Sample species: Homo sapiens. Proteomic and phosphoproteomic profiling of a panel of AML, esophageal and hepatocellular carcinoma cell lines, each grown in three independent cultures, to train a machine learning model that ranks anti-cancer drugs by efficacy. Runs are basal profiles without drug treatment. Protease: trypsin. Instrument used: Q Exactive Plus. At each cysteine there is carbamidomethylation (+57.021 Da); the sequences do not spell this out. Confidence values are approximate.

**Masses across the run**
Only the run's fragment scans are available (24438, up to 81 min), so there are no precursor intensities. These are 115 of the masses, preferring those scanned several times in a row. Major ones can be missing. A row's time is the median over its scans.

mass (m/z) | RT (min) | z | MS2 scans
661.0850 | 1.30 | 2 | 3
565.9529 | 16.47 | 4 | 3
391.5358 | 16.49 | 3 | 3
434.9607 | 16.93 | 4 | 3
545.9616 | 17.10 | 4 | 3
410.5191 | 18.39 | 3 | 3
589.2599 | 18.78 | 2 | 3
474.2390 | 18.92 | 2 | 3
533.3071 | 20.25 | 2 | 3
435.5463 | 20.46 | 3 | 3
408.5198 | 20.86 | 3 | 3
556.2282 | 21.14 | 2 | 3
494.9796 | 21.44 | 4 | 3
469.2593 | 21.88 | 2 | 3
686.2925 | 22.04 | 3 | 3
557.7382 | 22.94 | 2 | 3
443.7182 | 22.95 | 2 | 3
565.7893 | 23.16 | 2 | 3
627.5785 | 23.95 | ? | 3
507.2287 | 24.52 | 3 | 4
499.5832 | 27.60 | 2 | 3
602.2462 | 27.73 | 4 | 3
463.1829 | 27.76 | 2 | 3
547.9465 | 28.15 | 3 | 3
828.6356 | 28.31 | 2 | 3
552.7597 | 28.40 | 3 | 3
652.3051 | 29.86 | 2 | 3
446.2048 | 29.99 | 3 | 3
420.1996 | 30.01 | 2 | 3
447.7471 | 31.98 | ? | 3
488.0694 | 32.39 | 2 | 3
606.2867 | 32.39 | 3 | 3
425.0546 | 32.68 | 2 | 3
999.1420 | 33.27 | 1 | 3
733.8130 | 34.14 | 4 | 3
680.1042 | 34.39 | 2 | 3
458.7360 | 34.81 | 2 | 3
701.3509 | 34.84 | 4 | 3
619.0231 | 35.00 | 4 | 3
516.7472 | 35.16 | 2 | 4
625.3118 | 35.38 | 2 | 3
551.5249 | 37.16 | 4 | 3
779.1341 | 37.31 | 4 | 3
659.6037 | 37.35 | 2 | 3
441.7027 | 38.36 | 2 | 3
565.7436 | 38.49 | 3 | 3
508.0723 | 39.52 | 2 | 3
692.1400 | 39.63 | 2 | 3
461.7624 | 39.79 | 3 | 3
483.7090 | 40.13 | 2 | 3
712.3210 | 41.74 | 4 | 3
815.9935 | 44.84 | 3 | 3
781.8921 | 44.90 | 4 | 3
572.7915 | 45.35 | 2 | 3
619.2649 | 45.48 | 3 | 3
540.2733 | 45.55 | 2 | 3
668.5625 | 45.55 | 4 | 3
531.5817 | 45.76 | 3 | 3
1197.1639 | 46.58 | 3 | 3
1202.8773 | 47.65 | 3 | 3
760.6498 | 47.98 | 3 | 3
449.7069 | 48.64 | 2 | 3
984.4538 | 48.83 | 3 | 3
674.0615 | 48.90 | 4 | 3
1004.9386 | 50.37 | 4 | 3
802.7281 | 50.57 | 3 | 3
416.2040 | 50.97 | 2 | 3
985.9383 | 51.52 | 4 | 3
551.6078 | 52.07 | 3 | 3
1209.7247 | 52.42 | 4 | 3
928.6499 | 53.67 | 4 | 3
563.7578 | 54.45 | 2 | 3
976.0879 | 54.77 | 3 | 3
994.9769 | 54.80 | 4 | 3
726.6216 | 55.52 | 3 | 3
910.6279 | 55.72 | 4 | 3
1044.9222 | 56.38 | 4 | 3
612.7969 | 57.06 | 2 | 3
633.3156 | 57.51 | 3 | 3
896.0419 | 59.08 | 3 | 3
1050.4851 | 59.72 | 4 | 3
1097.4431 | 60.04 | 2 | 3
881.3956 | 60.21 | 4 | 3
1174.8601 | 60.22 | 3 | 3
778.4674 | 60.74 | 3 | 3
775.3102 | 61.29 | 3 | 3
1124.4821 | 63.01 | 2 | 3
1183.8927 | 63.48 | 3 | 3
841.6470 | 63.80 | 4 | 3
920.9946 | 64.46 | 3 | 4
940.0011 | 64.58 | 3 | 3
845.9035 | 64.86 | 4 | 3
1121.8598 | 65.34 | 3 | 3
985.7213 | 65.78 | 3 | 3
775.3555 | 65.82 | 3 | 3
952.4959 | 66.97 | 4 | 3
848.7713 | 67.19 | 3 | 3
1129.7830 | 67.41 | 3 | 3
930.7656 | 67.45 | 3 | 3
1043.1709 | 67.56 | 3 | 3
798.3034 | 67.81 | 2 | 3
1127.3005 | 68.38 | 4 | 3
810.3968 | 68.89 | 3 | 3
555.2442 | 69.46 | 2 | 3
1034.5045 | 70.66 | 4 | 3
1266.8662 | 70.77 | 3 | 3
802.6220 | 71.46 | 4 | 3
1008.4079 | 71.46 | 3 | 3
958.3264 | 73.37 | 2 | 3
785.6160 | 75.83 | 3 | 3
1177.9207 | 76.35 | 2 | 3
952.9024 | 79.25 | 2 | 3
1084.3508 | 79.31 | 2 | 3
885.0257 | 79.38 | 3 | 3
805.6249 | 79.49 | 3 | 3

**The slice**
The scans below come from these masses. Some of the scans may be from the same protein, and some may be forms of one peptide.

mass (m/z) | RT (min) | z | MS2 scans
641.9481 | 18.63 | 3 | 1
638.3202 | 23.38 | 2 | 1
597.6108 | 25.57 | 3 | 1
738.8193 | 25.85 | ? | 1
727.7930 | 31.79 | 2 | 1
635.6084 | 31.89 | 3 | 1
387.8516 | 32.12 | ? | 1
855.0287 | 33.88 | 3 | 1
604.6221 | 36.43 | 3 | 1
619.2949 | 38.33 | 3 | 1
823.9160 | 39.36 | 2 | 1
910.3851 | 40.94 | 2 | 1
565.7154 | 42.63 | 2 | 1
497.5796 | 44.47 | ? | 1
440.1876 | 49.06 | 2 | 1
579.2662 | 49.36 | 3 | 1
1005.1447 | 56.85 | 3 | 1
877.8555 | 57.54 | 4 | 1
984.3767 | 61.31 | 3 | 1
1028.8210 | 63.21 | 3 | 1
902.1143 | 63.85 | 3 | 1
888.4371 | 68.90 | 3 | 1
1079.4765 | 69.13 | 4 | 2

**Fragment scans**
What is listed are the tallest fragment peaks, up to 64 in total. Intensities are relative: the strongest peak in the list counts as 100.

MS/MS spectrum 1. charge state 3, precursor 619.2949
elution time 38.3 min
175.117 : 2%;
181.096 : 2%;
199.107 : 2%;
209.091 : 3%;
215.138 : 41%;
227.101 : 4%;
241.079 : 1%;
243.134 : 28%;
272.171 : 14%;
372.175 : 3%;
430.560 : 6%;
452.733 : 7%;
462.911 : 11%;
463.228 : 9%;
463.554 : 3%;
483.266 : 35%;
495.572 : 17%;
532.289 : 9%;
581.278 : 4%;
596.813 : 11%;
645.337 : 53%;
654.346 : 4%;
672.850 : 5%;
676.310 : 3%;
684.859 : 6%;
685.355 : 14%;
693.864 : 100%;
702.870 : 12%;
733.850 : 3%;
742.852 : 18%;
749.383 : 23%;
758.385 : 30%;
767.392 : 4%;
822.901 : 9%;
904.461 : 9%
Best match: LEEPPELNRQS[Phospho]PNPR, probability 99%
From: Interferon regulatory factor 2-binding protein 2 (IRF2BP2, Q7Z5L9)
Peak annotations:
175.117: y1
199.107: int. EP-CO
209.091: int. EP-H2O
215.138: a2
227.101: int. EP
243.134: b2
272.171: y2
372.175: b3
483.266: y4
495.572: y12(3+)
532.289: y9-H3PO4(2+)
581.278: y9(2+)
596.813: y10-H3PO4(2+)
645.337: y11-H3PO4(2+)
693.864: y12-H3PO4(2+)
733.850: y12-H2O(2+)
742.852: y12(2+)
758.385: y13-H3PO4(2+)
822.901: y14-H3PO4(2+)

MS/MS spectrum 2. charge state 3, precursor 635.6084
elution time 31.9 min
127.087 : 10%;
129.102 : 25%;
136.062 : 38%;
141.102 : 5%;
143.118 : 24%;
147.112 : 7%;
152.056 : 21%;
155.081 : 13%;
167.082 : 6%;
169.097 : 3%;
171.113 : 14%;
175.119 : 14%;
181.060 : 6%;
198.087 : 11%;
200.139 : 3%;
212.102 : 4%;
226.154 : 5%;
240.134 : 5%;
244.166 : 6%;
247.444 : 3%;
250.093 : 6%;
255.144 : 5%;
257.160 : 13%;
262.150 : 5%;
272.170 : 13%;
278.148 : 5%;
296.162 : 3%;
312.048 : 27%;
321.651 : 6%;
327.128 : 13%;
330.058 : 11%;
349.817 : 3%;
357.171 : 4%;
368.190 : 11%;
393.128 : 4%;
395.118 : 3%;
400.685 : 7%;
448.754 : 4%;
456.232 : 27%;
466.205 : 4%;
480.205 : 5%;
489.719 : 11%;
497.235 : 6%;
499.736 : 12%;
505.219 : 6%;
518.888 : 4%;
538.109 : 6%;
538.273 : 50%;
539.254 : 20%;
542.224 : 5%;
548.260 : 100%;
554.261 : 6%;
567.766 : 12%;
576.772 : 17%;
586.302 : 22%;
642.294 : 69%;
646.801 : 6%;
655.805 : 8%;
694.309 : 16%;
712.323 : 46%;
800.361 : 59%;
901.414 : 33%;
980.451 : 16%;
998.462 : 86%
Best match: GLS[Phospho]QEGTGPPTSAGEGHSR, probability 95%
From: E3 ubiquitin-protein ligase RNF213 (RNF213, Q63HN8)
Peak annotations:
127.087: int. GP-CO
143.118: a2
155.081: int. GP
171.113: b2
175.119: y1
240.134: b3-H3PO4
262.150: y2
278.148: int. PPT-H2O
296.162: int. PPT
321.651: y6(2+)
357.171: y7(2+)
368.190: b4-H3PO4
400.685: y8(2+)
456.232: y4
497.235: b5-H3PO4
499.736: y10(2+)
539.254: y11-H2O(2+)
548.260: y11(2+)
554.261: b6-H3PO4
567.766: y12-H2O(2+)
576.772: y12(2+)
642.294: y6
646.801: y14-H2O(2+)
655.805: y14(2+)
712.323: b8-H3PO4
800.361: y8
901.414: y9
980.451: y10-H2O
998.462: y10

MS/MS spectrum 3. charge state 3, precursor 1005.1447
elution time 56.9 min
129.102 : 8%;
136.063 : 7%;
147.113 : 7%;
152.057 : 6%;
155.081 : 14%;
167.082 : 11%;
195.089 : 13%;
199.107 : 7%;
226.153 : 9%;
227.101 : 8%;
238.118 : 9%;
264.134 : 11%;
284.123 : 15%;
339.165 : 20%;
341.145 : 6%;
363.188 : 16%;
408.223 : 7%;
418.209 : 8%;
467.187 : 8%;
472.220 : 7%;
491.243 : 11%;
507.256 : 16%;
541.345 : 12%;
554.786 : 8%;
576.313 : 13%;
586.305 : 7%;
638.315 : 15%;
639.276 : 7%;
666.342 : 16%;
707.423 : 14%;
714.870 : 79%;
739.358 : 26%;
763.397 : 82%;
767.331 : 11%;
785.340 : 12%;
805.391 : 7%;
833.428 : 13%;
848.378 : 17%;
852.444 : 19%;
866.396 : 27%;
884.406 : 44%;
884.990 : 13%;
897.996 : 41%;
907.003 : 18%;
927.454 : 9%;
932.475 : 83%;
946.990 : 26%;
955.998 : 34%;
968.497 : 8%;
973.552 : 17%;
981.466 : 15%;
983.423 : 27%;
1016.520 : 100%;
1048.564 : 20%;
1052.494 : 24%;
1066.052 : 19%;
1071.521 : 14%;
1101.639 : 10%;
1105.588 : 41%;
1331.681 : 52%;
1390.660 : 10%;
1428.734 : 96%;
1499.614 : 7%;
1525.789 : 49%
Best match: GPEGGSTAQVPAPTAS[Phospho]PPPEGPVLTFQSEK, probability 85%; GPEGGSTAQVPAPT[Phospho]ASPPPEGPVLTFQSEK, probability 15%
The doubt is over which residue is modified.
From: Menin (MEN1, O00255)
Peak annotations, assuming the first:
129.102: y1-H2O
147.113: y1
155.081: b2
199.107: int. PT
227.101: int. PE
284.123: b3
341.145: b4
363.188: y3
418.209: y7-NH3(2+)
467.187: b6-H2O
491.243: y4
638.315: y5
639.276: b8-H2O
666.342: y12(2+)
714.870: y13(2+)
739.358: y6
763.397: y14(2+)
767.331: b9-H2O
785.340: b9
833.428: y16-H3PO4(2+)
852.444: y7
866.396: b10-H2O
884.406: b10
932.475: y18-H3PO4(2+)
981.466: b11
1016.520: y20-H3PO4(2+)
1048.564: y9
1052.494: b12
1066.052: y21-H3PO4(2+)
1105.588: y10
1331.681: y12
1390.660: b16-H3PO4
1428.734: y13
1525.789: y14

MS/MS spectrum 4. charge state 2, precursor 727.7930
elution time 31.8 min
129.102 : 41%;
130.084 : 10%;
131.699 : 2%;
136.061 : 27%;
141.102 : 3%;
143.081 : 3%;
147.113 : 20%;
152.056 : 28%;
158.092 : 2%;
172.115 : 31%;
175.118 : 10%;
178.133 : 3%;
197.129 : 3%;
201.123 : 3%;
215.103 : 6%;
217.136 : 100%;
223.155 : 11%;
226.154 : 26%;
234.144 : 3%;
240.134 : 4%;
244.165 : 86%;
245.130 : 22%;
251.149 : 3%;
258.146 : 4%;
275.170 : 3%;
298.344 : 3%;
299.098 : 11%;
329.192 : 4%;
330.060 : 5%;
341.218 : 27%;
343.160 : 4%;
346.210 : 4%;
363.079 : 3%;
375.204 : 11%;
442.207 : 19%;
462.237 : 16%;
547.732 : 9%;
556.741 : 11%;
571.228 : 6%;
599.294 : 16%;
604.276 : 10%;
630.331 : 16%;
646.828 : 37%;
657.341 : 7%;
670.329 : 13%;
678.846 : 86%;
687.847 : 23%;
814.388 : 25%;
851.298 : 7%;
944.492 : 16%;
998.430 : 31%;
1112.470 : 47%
Best match: MLNDS[Phospho]GSAHSMPK, probability 99%
From: Heat shock factor protein 1 (HSF1, Q00613)
Peak annotations:
129.102: y1-H2O
130.084: y1-NH3
147.113: y1
217.136: a2
226.154: y2-H2O
244.165: y2
245.130: b2
343.160: int. LND
375.204: y3
442.207: y9-H3PO4(2+)
462.237: y4
556.741: y11-H3PO4(2+)
599.294: y5
670.329: y6
814.388: y8
998.430: y10-H3PO4
1112.470: y11-H3PO4

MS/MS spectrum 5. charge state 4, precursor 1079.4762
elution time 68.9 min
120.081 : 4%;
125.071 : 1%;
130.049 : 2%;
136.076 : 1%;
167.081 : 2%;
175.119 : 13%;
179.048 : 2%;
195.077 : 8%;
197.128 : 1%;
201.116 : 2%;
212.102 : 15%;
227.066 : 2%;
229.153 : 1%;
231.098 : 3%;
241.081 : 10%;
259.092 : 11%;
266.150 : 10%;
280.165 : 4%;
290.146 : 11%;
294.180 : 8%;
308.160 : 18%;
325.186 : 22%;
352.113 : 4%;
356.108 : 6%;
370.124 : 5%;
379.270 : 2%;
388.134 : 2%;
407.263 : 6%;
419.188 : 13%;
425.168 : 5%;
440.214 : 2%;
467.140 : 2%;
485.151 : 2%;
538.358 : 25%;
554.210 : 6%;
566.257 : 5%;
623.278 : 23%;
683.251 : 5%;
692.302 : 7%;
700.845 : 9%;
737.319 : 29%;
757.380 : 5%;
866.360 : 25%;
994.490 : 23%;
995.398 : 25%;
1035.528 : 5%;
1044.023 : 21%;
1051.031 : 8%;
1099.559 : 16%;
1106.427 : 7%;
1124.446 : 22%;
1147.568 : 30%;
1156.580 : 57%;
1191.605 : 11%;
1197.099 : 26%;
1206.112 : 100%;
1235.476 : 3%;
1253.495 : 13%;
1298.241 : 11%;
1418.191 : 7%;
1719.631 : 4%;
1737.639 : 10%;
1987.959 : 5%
Best match: NPLPNIDHELQELLIDRGEDVPS[Phospho]EEEEEEENGFEDR, probability 90%
From: RNA-binding protein NOB1 (NOB1, Q9ULX3)
Peak annotations:
120.081: imm. F
175.119: y1
195.077: b2-NH3
197.128: int. VP
212.102: b2
231.098: int. EE-CO
241.081: int. EE-H2O
259.092: int. EE
290.146: y2
308.160: b3-NH3
325.186: b3
370.124: int. EEE-H2O
388.134: int. EEE
419.188: y3
425.168: y7-NH3(2+)
440.214: int. PNID
554.210: y9-NH3(2+)
566.257: y4
623.278: y5
683.251: y11-NH3(2+)
700.845: b12(2+)
737.319: y6
757.380: b13(2+)
866.360: y7
995.398: y8
1106.427: y9-H2O
1124.446: y9
1147.568: b20-H2O(2+)
1156.580: b20(2+)
1197.099: b21-H2O(2+)
1206.112: b21(2+)
1235.476: y10-H2O
1253.495: y10
1418.191: b25-H3PO4(2+)

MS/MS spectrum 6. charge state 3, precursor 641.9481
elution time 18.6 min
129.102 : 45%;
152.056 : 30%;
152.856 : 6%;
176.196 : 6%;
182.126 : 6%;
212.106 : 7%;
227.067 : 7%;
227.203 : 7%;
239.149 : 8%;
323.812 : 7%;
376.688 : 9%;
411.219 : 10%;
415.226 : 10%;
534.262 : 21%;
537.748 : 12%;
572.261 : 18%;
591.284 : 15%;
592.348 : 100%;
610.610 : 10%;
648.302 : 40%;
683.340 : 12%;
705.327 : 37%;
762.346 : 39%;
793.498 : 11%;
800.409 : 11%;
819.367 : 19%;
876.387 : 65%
Best match: KQSAGPNS[Phospho]PTGGGGGGGSGGTR, probability 90%
From: Zinc finger SWIM domain-containing protein 8 (ZSWIM8, A7E2V4)
Peak annotations:
239.149: b2-H2O
376.688: b8-H3PO4(2+)
415.226: b4
534.262: y6
537.748: y14(2+)
572.261: y15-H3PO4(2+)
591.284: y7
648.302: y8
683.340: b7
705.327: y9
762.346: y10
819.367: y11
876.387: y12

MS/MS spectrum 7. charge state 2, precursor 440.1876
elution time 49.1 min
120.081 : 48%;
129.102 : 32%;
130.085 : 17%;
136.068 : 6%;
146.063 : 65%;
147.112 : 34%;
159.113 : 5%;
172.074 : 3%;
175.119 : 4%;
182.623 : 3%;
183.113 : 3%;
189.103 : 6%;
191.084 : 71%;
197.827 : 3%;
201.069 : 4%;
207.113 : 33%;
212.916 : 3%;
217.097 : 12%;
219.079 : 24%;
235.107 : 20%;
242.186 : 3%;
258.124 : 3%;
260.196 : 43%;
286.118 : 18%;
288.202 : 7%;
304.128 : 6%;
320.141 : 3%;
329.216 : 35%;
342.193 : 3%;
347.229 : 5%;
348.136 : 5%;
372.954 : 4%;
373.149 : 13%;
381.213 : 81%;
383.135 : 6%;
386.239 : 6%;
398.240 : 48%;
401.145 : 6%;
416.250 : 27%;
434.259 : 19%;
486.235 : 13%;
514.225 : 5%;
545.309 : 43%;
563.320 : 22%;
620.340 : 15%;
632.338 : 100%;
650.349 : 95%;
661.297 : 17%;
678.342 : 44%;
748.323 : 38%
Best match: MSFS[Phospho]SLK, probability 80%; MSFSS[Phospho]LK, probability 15%
The doubt is over which residue is modified.
From: Merlin (NF2, P35240)
Peak annotations, assuming the first:
120.081: imm. F
129.102: y1-H2O
130.085: y1-NH3
147.112: y1
191.084: a2
201.069: b2-H2O
207.113: int. SF-CO
217.097: int. SF-H2O
219.079: b2
235.107: int. SF
242.186: y2-H2O
260.196: y2
329.216: y3-H2O
347.229: y3
348.136: b3-H2O
416.250: y4-H3PO4
514.225: y4
563.320: y5-H3PO4
650.349: y6-H3PO4
661.297: y5
748.323: y6

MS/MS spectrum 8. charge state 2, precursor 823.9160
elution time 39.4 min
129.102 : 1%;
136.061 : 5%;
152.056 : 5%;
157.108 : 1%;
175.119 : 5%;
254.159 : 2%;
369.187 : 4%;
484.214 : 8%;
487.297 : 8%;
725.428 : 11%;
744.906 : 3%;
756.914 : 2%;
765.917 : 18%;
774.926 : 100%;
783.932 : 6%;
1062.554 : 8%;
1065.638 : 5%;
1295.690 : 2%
Best match: RPDDVPLSLS[Phospho]PSKR, probability 70%; RPDDVPLS[Phospho]LSPSKR, probability 20%
The doubt is over which residue is modified.
From: Leucine-rich repeat and WD repeat-containing protein 1 (LRWD1, Q9UFC0)
Peak annotations, assuming the first:
157.108: y1-H2O
175.119: y1
254.159: b2
369.187: b3
484.214: b4
487.297: y4
774.926: prec-H3PO4(2+)
1062.554: b10-H3PO4
1065.638: y10-H3PO4
1295.690: y12-H3PO4

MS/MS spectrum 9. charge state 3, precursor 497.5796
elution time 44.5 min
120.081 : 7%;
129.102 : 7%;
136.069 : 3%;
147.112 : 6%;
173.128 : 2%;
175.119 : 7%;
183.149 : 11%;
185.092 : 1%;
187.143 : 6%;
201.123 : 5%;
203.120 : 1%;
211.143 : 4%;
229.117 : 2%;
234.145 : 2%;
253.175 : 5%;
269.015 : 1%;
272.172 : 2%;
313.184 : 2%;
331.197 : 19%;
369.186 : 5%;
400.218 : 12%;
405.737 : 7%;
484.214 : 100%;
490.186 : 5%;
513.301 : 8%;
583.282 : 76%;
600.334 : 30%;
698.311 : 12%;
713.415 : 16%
Best match: RPDDVPLSLS[Phospho]PSK, probability 98%
From: Leucine-rich repeat and WD repeat-containing protein 1 (LRWD1, Q9UFC0)
Peak annotations:
129.102: y1-H2O
147.112: y1
173.128: int. LS-CO
183.149: int. PL-CO
185.092: int. PS
201.123: int. LS
211.143: int. PL
234.145: y2
313.184: y3-H2O
331.197: y3
369.186: b3
400.218: y4-H3PO4
405.737: y8-H3PO4(2+)
484.214: b4
513.301: y5-H3PO4
583.282: b5
600.334: y6-H3PO4
698.311: y6
713.415: y7-H3PO4

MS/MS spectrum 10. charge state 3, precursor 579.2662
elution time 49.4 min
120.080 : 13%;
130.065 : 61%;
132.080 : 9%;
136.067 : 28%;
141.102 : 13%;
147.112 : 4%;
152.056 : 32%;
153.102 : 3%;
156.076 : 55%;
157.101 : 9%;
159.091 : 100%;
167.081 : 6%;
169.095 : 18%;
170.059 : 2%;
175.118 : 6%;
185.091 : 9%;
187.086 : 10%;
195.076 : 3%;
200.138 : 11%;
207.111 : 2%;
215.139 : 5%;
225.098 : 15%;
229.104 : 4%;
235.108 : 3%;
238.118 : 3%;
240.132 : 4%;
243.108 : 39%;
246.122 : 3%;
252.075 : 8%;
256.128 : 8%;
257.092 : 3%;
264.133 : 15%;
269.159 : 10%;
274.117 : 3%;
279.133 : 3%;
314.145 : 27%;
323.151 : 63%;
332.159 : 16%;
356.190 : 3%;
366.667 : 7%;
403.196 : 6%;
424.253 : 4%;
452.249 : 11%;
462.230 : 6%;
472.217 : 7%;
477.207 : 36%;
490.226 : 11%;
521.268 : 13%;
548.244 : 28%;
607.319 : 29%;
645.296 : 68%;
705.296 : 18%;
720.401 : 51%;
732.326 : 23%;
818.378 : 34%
Best match: KAS[Phospho]PPSGLWSPAYASH, probability 90%; KASPPS[Phospho]GLWSPAYASH, probability 5%
The doubt is over which residue is modified.
From: Nuclear pore membrane glycoprotein 210 (NUP210, Q8TEM1)
Peak annotations, assuming the first:
141.102: int. PA-CO
156.076: y1
159.091: imm. W
167.081: int. PS-H2O
169.095: int. PA
185.091: int. PS
200.138: b2
207.111: int. AY-CO
225.098: y2-H2O
235.108: int. AY
238.118: int. SPA-H2O
243.108: y2
246.122: int. WS-CO
256.128: int. SPA
269.159: b3-H3PO4
274.117: int. WS
314.145: y3
323.151: y6(2+)
332.159: int. PAY
366.667: y7(2+)
403.196: int. PAYA
452.249: int. PPSGL
477.207: y4
490.226: int. PAYAS
548.244: y5
607.319: b7-H3PO4
645.296: y6
705.296: b7
720.401: b8-H3PO4
732.326: y7
818.378: b8

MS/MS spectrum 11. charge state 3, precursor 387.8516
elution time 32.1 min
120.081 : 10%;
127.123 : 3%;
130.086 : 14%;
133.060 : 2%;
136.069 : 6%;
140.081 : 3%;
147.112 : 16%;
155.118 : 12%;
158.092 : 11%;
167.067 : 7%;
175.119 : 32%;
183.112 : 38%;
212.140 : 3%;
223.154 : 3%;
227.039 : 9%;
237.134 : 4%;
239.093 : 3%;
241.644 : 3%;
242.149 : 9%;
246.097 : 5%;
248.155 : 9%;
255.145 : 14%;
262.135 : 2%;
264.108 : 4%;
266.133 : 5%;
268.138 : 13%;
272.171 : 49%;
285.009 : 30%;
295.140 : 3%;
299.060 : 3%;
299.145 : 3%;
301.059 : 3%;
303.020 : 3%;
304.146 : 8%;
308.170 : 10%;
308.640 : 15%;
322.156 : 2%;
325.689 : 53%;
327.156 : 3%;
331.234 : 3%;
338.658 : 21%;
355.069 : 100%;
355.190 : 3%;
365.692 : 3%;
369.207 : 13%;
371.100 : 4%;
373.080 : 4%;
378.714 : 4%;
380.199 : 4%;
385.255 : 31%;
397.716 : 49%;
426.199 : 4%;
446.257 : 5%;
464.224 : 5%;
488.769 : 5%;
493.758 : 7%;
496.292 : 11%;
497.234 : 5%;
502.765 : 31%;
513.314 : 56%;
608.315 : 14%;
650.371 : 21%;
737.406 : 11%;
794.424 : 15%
Best match: SS[Phospho]LGSHQLPR, probability 90%; S[Phospho]SLGSHQLPR, probability 10%
The doubt is over which residue is modified.
From: BAG family molecular chaperone regulator 3 (BAG3, O95817)
Peak annotations, assuming the first:
158.092: y1-NH3
175.119: y1
227.039: a2
242.149: int. QL
255.145: y2-NH3
272.171: y2
325.689: y5(2+)
355.190: prec-H3PO4(3+)
369.207: y6(2+)
385.255: y3
397.716: y7(2+)
488.769: y9-H3PO4(2+)
496.292: y4-NH3
513.314: y4
650.371: y5
737.406: y6
794.424: y7

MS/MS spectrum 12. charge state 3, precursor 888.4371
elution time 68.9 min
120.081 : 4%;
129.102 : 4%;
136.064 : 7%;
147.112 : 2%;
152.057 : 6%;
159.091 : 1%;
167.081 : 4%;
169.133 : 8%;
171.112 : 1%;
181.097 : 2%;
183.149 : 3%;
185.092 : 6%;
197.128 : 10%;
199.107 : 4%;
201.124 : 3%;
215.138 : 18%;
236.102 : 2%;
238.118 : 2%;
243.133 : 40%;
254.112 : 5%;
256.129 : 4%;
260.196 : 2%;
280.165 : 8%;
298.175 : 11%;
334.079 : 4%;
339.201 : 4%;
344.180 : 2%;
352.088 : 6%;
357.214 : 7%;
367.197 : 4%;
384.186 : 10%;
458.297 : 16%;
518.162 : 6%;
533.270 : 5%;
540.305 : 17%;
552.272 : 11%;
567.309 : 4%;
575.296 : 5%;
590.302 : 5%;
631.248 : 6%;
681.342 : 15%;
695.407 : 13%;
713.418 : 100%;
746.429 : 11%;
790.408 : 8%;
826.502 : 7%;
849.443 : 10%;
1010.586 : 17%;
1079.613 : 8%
Best match: IEIPVT[Phospho]PTGQSVPSS[Phospho]PSIPGTPTLK, probability 50%; IEIPVTPTGQS[Phospho]VPSS[Phospho]PSIPGTPTLK, probability 30%; IEIPVTPT[Phospho]GQSVPSS[Phospho]PSIPGTPTLK, probability 5%
The doubt is over which residue is modified.
From: mRNA (2'-O-methyladenosine-N(6)-)-methyltransferase (PCIF1, Q9H4Z3)
Peak annotations, assuming the first:
129.102: y1-H2O
147.112: y1
167.081: int. PS-H2O
169.133: int. PV-CO
171.112: int. PT-CO
181.097: int. PT-H2O
185.092: int. PS
197.128: int. PV
199.107: int. PT
201.124: int. SI
215.138: a2
238.118: int. PTG-H2O
243.133: b2
256.129: int. PTG
260.196: y2
280.165: int. PSI-H2O
298.175: int. PSI
334.079: int. PSS[Phospho]-H2O
352.088: int. PSS[Phospho]
357.214: y7(2+)
384.186: int. PTGQ
458.297: y4
540.305: y11-H3PO4(2+)
567.309: int. PGTPTL
681.342: y13(2+)
695.407: y7-H2O
713.418: y7
826.502: y8
1010.586: y10
1079.613: y11-H3PO4

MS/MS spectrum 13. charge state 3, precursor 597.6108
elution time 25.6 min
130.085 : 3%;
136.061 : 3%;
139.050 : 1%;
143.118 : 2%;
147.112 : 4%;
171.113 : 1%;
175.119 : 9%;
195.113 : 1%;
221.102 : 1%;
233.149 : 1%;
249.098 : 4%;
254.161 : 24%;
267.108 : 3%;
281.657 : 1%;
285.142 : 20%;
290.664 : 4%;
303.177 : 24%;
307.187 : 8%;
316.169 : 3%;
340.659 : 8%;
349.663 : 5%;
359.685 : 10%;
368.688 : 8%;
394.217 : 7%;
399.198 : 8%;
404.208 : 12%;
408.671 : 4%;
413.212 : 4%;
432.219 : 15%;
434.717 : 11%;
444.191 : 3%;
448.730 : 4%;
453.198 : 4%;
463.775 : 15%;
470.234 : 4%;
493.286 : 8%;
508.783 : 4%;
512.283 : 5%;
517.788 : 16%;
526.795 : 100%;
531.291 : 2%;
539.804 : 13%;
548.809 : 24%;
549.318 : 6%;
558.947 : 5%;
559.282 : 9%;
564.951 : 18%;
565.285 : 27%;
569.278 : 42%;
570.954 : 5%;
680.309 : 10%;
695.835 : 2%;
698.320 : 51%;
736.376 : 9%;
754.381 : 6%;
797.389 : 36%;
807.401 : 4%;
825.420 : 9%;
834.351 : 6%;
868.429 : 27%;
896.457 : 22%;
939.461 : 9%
Best match: RPAS[Phospho]VSSSAAVEHEQR, probability 80%; RPASVS[Phospho]SSAAVEHEQR, probability 15%
The doubt is over which residue is modified.
From: Interferon regulatory factor 2-binding protein 2 (IRF2BP2, Q7Z5L9)
Peak annotations, assuming the first:
143.118: int. AV-CO
171.113: int. AV
175.119: y1
249.098: int. EH-H2O
254.161: b2
267.108: int. EH
285.142: y4(2+)
290.664: b6-H3PO4(2+)
303.177: y2
307.187: b3-H2O
340.659: y5-H2O(2+)
349.663: y5(2+)
394.217: b4-H3PO4
399.198: y6(2+)
413.212: b9-H3PO4(2+)
432.219: y3
434.717: y7(2+)
448.730: b10-H3PO4(2+)
453.198: b9-H2O(2+)
470.234: y8(2+)
493.286: b5-H3PO4
564.951: prec-H3PO4(3+)
565.285: prec-H3PO4(3+) M+1
569.278: y4
680.309: b13(2+)
695.835: b14-H3PO4(2+)
698.320: y5
754.381: b8-H3PO4
797.389: y6
825.420: b9-H3PO4
834.351: b8-H2O
868.429: y7
896.457: b10-H3PO4
939.461: y8

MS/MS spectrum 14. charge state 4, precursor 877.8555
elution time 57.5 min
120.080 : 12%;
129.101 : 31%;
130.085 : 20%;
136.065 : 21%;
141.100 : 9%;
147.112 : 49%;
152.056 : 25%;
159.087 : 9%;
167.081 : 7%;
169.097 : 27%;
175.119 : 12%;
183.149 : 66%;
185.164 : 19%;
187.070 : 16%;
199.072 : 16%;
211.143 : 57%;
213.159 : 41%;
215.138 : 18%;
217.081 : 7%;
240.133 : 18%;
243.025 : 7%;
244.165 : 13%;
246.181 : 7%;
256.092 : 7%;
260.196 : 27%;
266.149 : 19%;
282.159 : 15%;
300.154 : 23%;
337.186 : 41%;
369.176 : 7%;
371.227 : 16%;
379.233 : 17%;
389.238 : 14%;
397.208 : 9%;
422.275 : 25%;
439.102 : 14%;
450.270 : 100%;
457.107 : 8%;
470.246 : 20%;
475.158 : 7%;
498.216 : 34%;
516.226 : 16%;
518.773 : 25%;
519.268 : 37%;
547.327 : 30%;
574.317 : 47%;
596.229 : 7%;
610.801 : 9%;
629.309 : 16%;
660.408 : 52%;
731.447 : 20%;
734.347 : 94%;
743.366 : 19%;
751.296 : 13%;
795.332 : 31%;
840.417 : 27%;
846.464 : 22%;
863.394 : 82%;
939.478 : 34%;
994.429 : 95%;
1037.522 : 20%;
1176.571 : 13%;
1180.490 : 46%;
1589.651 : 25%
Best match: LPPAAPIADSENNNSTMAS[Phospho]AS[Phospho]EGEMECGQELK, probability 20%; LPPAAPIADSENNNS[Phospho]TMAS[Phospho]ASEGEMECGQELK, probability 20%; LPPAAPIADSENNNS[Phospho]T[Phospho]MASASEGEMECGQELK, probability 10%; LPPAAPIADSENNNST[Phospho]MAS[Phospho]ASEGEMECGQELK, probability 10%
The doubt is over which residue is modified.
From: E3 ubiquitin-protein ligase RNF213 (RNF213, Q63HN8), if the peptide is right
Peak annotations, assuming the first:
129.101: y1-H2O
130.085: y1-NH3
147.112: y1
169.097: int. PA
183.149: a2
187.070: int. AD
199.072: int. SE-H2O
211.143: b2
217.081: int. SE
240.133: int. PAA
260.196: y2
266.149: int. PPA
300.154: int. IAD
337.186: int. PPAA
371.227: y3-H2O
379.233: b4
389.238: y3
397.208: int. PIAD
422.275: a5
450.270: b5
475.158: int. ECGQ
547.327: b6
574.317: y5
660.408: b7
731.447: b8
734.347: y6
846.464: b9
863.394: y7
994.429: y8
1180.490: y10

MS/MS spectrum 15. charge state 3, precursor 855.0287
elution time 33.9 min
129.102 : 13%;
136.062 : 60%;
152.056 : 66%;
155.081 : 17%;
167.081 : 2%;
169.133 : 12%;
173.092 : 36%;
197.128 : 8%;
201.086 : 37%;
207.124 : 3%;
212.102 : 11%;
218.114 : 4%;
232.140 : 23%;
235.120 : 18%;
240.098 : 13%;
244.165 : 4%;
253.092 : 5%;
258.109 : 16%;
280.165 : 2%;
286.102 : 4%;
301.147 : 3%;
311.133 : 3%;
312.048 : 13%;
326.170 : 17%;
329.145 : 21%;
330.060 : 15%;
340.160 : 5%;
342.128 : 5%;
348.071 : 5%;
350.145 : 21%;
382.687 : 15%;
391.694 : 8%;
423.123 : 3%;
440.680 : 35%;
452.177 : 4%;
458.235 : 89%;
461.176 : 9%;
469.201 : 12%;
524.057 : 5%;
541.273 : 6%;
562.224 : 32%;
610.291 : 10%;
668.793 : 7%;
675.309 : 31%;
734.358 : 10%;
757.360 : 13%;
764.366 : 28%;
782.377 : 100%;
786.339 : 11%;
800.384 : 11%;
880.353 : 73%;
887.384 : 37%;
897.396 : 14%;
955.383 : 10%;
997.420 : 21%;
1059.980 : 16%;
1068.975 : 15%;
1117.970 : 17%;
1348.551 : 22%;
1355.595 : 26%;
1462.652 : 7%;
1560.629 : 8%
Best match: AEQPVEPHDPDPNQEPGST[Phospho]PEGR, probability 85%
From: Ras-related protein Rab-44 (RAB44, Q7Z6P3)
Peak annotations:
155.081: int. PG
169.133: int. PV-CO
173.092: a2
197.128: int. PV
201.086: b2
207.124: int. PH-CO
212.102: int. PN
232.140: y2
235.120: int. PH
240.098: int. EQ-H2O
253.092: int. HD
258.109: int. EQ
301.147: a3
311.133: b3-H2O
326.170: int. PVE
329.145: b3
340.160: int. PNQ
350.145: int. PHD
391.694: y8-H3PO4(2+)
423.123: int. PGST[Phospho]
440.680: y8(2+)
458.235: y4
469.201: int. PNQE
541.273: y5-H3PO4
562.224: int. PHDPD
675.309: int. PVEPHD
782.377: y8-H3PO4
880.353: y8
955.383: y17(2+)
1068.975: y20-H3PO4(2+)
1117.970: y20(2+)
1348.551: y12
1462.652: y14-H3PO4
1560.629: y14

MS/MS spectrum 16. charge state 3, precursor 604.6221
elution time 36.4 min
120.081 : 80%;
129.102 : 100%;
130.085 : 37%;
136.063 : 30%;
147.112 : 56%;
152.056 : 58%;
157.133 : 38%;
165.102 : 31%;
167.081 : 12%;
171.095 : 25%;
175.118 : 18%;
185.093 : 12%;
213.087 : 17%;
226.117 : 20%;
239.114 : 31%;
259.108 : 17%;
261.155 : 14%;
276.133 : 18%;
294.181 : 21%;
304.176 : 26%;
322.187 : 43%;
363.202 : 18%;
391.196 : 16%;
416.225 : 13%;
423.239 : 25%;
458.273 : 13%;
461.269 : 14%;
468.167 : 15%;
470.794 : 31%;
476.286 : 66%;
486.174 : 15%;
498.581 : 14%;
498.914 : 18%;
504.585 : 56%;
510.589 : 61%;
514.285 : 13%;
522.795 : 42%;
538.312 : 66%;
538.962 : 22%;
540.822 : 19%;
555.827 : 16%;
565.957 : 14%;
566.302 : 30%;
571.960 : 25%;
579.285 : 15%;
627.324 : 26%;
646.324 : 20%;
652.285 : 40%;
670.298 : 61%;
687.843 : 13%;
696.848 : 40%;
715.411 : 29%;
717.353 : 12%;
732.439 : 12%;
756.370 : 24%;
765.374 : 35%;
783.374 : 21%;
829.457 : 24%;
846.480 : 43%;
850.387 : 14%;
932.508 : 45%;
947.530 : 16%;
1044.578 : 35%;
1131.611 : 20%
Best match: ALHTCSPTNQKLS[Phospho]FK, probability 99%
From: Isoform 2 of Potassium voltage-gated channel subfamily KQT member 5 (KCNQ5, Q9NR82-2)
Peak annotations:
120.081: imm. F
129.102: y1-H2O
130.085: y1-NH3
147.112: y1
157.133: a2
167.081: int. SP-H2O
185.093: int. SP
239.114: int. HT
294.181: y2
304.176: b3-H2O
322.187: b3
363.202: y3-H3PO4
423.239: b4
476.286: y4-H3PO4
486.174: int. HTCS
522.795: y9-H3PO4(2+)
571.960: prec-H3PO4(3+)
646.324: y11-H3PO4(2+)
652.285: b6-H2O
670.298: b6
696.848: y12-H3PO4(2+)
732.439: y6-H3PO4
765.374: y13-H3PO4(2+)
846.480: y7-H3PO4
850.387: b8-H2O
947.530: y8-H3PO4
1044.578: y9-H3PO4
1131.611: y10-H3PO4

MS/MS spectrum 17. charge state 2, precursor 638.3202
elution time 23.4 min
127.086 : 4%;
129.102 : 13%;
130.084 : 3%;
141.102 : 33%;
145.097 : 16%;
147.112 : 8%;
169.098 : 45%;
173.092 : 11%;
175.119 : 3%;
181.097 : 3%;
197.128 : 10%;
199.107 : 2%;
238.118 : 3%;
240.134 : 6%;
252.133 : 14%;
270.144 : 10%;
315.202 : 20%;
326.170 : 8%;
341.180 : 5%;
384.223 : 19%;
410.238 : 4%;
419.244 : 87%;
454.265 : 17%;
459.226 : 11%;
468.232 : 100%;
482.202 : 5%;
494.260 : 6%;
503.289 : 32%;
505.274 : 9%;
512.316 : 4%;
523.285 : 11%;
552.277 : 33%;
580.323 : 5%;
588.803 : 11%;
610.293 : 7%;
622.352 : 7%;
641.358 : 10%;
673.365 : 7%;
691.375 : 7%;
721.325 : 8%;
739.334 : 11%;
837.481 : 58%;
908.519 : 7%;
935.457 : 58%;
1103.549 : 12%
Best match: ATPAPVEKS[Phospho]PAK, probability 99%
From: Histone H1.5 (H1-5, P16401)
Peak annotations:
129.102: y1-H2O
130.084: y1-NH3
141.102: int. PA-CO
145.097: a2
147.112: y1
169.098: int. PA
173.092: b2
181.097: int. TP-H2O
197.128: int. PV
199.107: int. TP
252.133: b3-H2O
270.144: b3
315.202: y3
326.170: int. PVE
341.180: b4
384.223: y4-H3PO4
419.244: y8-H3PO4(2+)
454.265: int. PVEK
459.226: y8-H2O(2+)
468.232: y8(2+)
482.202: y4
494.260: int. PAPVE
503.289: y10-H3PO4(2+)
512.316: y5-H3PO4
552.277: y10(2+)
610.293: y5
622.352: int. PAPVEK
641.358: y6-H3PO4
721.325: y6-H2O
739.334: y6
837.481: y8-H3PO4
908.519: y9-H3PO4
935.457: y8
1103.549: y10

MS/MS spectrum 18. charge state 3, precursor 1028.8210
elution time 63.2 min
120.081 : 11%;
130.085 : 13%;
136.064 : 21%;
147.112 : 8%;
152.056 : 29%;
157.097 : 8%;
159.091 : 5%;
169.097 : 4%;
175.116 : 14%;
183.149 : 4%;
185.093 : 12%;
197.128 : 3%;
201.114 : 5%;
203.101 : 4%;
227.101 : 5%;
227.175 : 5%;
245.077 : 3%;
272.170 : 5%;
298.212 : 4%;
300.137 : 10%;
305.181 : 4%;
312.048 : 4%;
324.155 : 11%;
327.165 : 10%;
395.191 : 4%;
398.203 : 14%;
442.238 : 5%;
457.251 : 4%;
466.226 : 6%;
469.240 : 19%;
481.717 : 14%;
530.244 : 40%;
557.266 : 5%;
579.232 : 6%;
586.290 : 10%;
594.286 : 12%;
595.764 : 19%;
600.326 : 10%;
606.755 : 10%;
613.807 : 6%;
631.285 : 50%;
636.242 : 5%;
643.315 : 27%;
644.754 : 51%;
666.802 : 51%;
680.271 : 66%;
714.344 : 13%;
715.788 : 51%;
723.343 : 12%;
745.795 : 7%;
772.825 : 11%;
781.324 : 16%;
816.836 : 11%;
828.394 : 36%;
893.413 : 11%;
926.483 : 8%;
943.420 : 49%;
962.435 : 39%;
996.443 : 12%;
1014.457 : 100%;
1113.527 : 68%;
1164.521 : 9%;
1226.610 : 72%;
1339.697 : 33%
Best match: TTPPEAAQNGQS[Phospho]PMAALILVADNAGGSHASK, probability 85%
From: Interferon regulatory factor 2-binding protein 2 (IRF2BP2, Q7Z5L9)
Peak annotations:
130.085: y1-NH3
147.112: y1
185.093: b2-H2O
203.101: b2
227.101: int. PE
227.175: int. LI
298.212: int. ALI
300.137: int. PMA
305.181: y3
324.155: int. PPE
395.191: int. PPEA
442.238: y4
466.226: int. PPEAA
557.266: y12(2+)
586.290: y6
594.286: int. PPEAAQ
613.807: y13(2+)
643.315: y7
714.344: y8
828.394: y9
943.420: y10
996.443: y11-H2O
1014.457: y11
1113.527: y12
1164.521: b12-H3PO4
1226.610: y13
1339.697: y14

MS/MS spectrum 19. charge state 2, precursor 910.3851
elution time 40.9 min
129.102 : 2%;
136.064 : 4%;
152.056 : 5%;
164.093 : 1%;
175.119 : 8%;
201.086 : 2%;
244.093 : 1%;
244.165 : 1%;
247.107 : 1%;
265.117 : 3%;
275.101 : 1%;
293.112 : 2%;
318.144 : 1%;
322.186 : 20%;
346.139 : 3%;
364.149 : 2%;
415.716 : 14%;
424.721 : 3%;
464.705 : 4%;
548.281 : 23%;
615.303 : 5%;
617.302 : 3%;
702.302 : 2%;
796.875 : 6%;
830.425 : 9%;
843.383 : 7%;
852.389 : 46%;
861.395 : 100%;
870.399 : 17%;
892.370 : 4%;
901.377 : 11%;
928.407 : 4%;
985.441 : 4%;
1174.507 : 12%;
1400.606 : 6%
Best match: EYAENIGDGRS[Phospho]PEFR, probability 99%
From: Beta-catenin-like protein 1 (CTNNBL1, Q8WYA6)
Peak annotations:
175.119: y1
201.086: int. AE
244.093: int. EN
265.117: a2
275.101: b2-H2O
293.112: b2
322.186: y2
346.139: b3-H2O
364.149: b3
415.716: y7-H3PO4(2+)
464.705: y7(2+)
548.281: y4
615.303: y11-H3PO4(2+)
617.302: y5-H3PO4
702.302: b6-H2O
796.875: y14-H3PO4(2+)
830.425: y7-H3PO4
861.395: prec-H3PO4(2+)
892.370: b8
901.377: prec-H2O(2+)
928.407: y7
1174.507: b11-H3PO4
1400.606: b13-H3PO4

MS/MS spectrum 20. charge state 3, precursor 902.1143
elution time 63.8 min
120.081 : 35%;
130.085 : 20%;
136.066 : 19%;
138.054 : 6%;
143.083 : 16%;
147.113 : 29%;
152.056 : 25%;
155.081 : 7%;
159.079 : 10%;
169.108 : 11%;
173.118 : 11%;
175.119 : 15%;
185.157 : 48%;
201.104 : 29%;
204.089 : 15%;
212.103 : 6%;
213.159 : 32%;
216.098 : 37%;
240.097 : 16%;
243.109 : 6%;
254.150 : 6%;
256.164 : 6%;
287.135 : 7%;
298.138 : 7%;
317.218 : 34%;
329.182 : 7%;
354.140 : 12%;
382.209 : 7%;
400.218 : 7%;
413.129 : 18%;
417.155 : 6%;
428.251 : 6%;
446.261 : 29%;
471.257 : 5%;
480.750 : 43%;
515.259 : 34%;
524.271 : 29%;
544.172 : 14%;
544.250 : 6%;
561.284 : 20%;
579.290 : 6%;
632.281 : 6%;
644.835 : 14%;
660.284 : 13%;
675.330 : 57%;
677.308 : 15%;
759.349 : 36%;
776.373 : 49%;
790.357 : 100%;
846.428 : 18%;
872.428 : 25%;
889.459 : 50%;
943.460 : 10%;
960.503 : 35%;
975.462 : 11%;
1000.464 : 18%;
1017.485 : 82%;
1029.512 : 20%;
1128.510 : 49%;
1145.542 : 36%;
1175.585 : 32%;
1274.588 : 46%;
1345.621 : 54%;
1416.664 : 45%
Best match: VLFNCAALASQIAAEQNLDNDEGLK, probability 99%
From: Programmed cell death 6-interacting protein (PDCD6IP, Q8WUM4)
Peak annotations:
120.081: imm. F
130.085: y1-NH3
143.083: int. AA
147.113: y1
213.159: b2
216.098: int. SQ
243.109: int. QN
256.164: int. AAL
287.135: int. ASQ
317.218: y3
329.182: int. SQI
400.218: int. LASQ
417.155: int. NCAA
428.251: y4-H2O
446.261: y4
561.284: y5
675.330: y6
759.349: b7-NH3
776.373: b7
790.357: y7
872.428: b8-NH3
889.459: b8
960.503: b9
1000.464: y9-NH3
1017.485: y9
1029.512: b10-H2O
1128.510: y10-NH3
1145.542: y10
1175.585: b11
1274.588: y11
1345.621: y12
1416.664: y13

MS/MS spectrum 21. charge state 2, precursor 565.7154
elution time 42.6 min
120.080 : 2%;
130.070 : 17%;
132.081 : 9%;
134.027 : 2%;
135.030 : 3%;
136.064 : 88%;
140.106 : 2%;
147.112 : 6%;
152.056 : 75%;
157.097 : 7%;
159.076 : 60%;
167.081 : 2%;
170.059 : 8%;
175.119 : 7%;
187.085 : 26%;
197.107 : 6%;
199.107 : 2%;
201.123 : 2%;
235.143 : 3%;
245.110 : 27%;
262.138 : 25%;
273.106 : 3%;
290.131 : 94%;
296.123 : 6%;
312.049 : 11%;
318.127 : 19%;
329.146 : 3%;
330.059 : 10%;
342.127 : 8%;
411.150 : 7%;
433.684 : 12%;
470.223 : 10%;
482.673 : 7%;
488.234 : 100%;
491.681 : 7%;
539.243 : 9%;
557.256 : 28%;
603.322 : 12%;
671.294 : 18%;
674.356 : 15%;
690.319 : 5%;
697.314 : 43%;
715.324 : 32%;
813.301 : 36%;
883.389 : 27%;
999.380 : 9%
Best match: MWGTS[Phospho]PEDK, probability 95%
From: mRNA (2'-O-methyladenosine-N(6)-)-methyltransferase (PCIF1, Q9H4Z3)
Peak annotations:
147.112: y1
159.076: int. GT
245.110: y2-NH3
262.138: y2
290.131: a2
318.127: b2
342.127: int. PED
470.223: y4-H2O
488.234: y4
491.681: y8-NH3(2+)
557.256: y5-H3PO4
715.324: y7-H3PO4
813.301: y7
999.380: y8

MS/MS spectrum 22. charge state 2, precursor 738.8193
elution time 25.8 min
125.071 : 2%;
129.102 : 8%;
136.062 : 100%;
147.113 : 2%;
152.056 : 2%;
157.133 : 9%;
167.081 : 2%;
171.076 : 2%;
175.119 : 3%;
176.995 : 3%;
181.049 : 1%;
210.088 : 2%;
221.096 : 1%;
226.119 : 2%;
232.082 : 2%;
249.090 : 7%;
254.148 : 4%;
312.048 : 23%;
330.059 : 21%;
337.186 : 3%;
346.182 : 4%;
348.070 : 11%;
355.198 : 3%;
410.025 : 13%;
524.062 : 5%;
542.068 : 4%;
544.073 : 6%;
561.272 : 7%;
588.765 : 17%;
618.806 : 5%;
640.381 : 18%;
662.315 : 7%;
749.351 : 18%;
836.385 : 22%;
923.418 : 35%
Best match: ALS[Phospho]TTSSSTTNGNR, probability 85%; ALST[Phospho]TSSSTTNGNR, probability 10%
The doubt is over which residue is modified.
From: Cerebral cavernous malformations 2 protein (CCM2, Q9BSQ5)
Peak annotations, assuming the first:
157.133: a2
175.119: y1
254.148: b3-H3PO4
346.182: y3
355.198: b4-H3PO4
561.272: y5
662.315: y6
749.351: y7
836.385: y8
923.418: y9

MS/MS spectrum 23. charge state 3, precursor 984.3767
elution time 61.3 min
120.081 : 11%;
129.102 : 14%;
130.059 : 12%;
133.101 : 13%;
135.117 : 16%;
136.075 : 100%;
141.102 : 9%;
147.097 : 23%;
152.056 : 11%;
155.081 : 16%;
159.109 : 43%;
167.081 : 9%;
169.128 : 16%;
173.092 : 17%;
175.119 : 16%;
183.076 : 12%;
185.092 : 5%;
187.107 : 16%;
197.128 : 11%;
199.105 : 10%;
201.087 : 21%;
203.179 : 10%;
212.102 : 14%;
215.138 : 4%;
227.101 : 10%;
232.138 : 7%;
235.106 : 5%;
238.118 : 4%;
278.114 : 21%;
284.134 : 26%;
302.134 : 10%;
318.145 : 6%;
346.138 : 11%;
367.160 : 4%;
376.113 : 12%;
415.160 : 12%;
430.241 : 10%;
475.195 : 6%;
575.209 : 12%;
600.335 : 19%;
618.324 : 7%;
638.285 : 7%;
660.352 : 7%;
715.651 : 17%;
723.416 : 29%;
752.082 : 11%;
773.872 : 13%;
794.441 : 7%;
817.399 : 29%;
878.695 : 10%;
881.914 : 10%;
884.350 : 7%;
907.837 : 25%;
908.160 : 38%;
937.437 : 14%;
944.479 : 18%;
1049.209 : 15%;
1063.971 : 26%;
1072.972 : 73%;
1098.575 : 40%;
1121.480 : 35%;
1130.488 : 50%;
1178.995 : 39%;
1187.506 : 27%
Best match: no confident match

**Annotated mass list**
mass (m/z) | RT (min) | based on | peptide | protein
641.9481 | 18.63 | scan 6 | KQSAGPNS[Phospho]PTGGGGGGGSGGTR | ZSWIM8
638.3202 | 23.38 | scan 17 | ATPAPVEKS[Phospho]PAK | H1-5
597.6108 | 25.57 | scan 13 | RPAS[Phospho]VSSSAAVEHEQR (site uncertain) | IRF2BP2
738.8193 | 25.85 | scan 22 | ALS[Phospho]TTSSSTTNGNR (site uncertain) | CCM2
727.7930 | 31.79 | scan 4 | MLNDS[Phospho]GSAHSMPK | HSF1
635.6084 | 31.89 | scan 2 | GLS[Phospho]QEGTGPPTSAGEGHSR | RNF213
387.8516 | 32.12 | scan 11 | SS[Phospho]LGSHQLPR (site uncertain) | BAG3
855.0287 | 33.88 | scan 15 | AEQPVEPHDPDPNQEPGST[Phospho]PEGR | RAB44
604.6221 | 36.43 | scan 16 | ALHTCSPTNQKLS[Phospho]FK | KCNQ5
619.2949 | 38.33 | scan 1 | LEEPPELNRQS[Phospho]PNPR | IRF2BP2
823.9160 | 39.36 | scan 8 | RPDDVPLSLS[Phospho]PSKR (site uncertain) | LRWD1
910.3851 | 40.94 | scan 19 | EYAENIGDGRS[Phospho]PEFR | CTNNBL1
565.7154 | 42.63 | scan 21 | MWGTS[Phospho]PEDK | PCIF1
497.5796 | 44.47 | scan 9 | RPDDVPLSLS[Phospho]PSK | LRWD1
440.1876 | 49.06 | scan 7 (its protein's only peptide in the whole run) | MSFS[Phospho]SLK (site uncertain) | NF2 (rests on one peptide)
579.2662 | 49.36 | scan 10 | KAS[Phospho]PPSGLWSPAYASH (site uncertain) | NUP210
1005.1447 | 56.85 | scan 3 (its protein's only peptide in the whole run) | GPEGGSTAQVPAPTAS[Phospho]PPPEGPVLTFQSEK (site uncertain) | MEN1 (rests on one peptide)
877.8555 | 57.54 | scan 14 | LPPAAPIADSENNNSTMAS[Phospho]AS[Phospho]EGEMECGQELK (only a guess) | RNF213, if the peptide is right
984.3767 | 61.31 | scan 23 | unknown | -
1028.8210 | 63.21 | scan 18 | TTPPEAAQNGQS[Phospho]PMAALILVADNAGGSHASK | IRF2BP2
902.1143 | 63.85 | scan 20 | VLFNCAALASQIAAEQNLDNDEGLK | PDCD6IP
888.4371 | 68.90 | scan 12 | IEIPVT[Phospho]PTGQSVPSS[Phospho]PSIPGTPTLK (site uncertain) | PCIF1
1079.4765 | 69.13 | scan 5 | NPLPNIDHELQELLIDRGEDVPS[Phospho]EEEEEEENGFEDR | NOB1

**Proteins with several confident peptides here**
- Scans 1, 13 and 18: 3 peptides of Interferon regulatory factor 2-binding protein 2 (IRF2BP2, Q7Z5L9). These scans cover residues 165-179, 237-252 and 412-442 of its 587 residues.
- Scans 8 and 9: 2 peptides of Leucine-rich repeat and WD repeat-containing protein 1 (LRWD1, Q9UFC0). These scans cover residues 234-247 of its 647 residues.
- Scans 12 and 21: 2 peptides of mRNA (2'-O-methyladenosine-N(6)-)-methyltransferase (PCIF1, Q9H4Z3). These scans cover residues 130-163 of its 704 residues.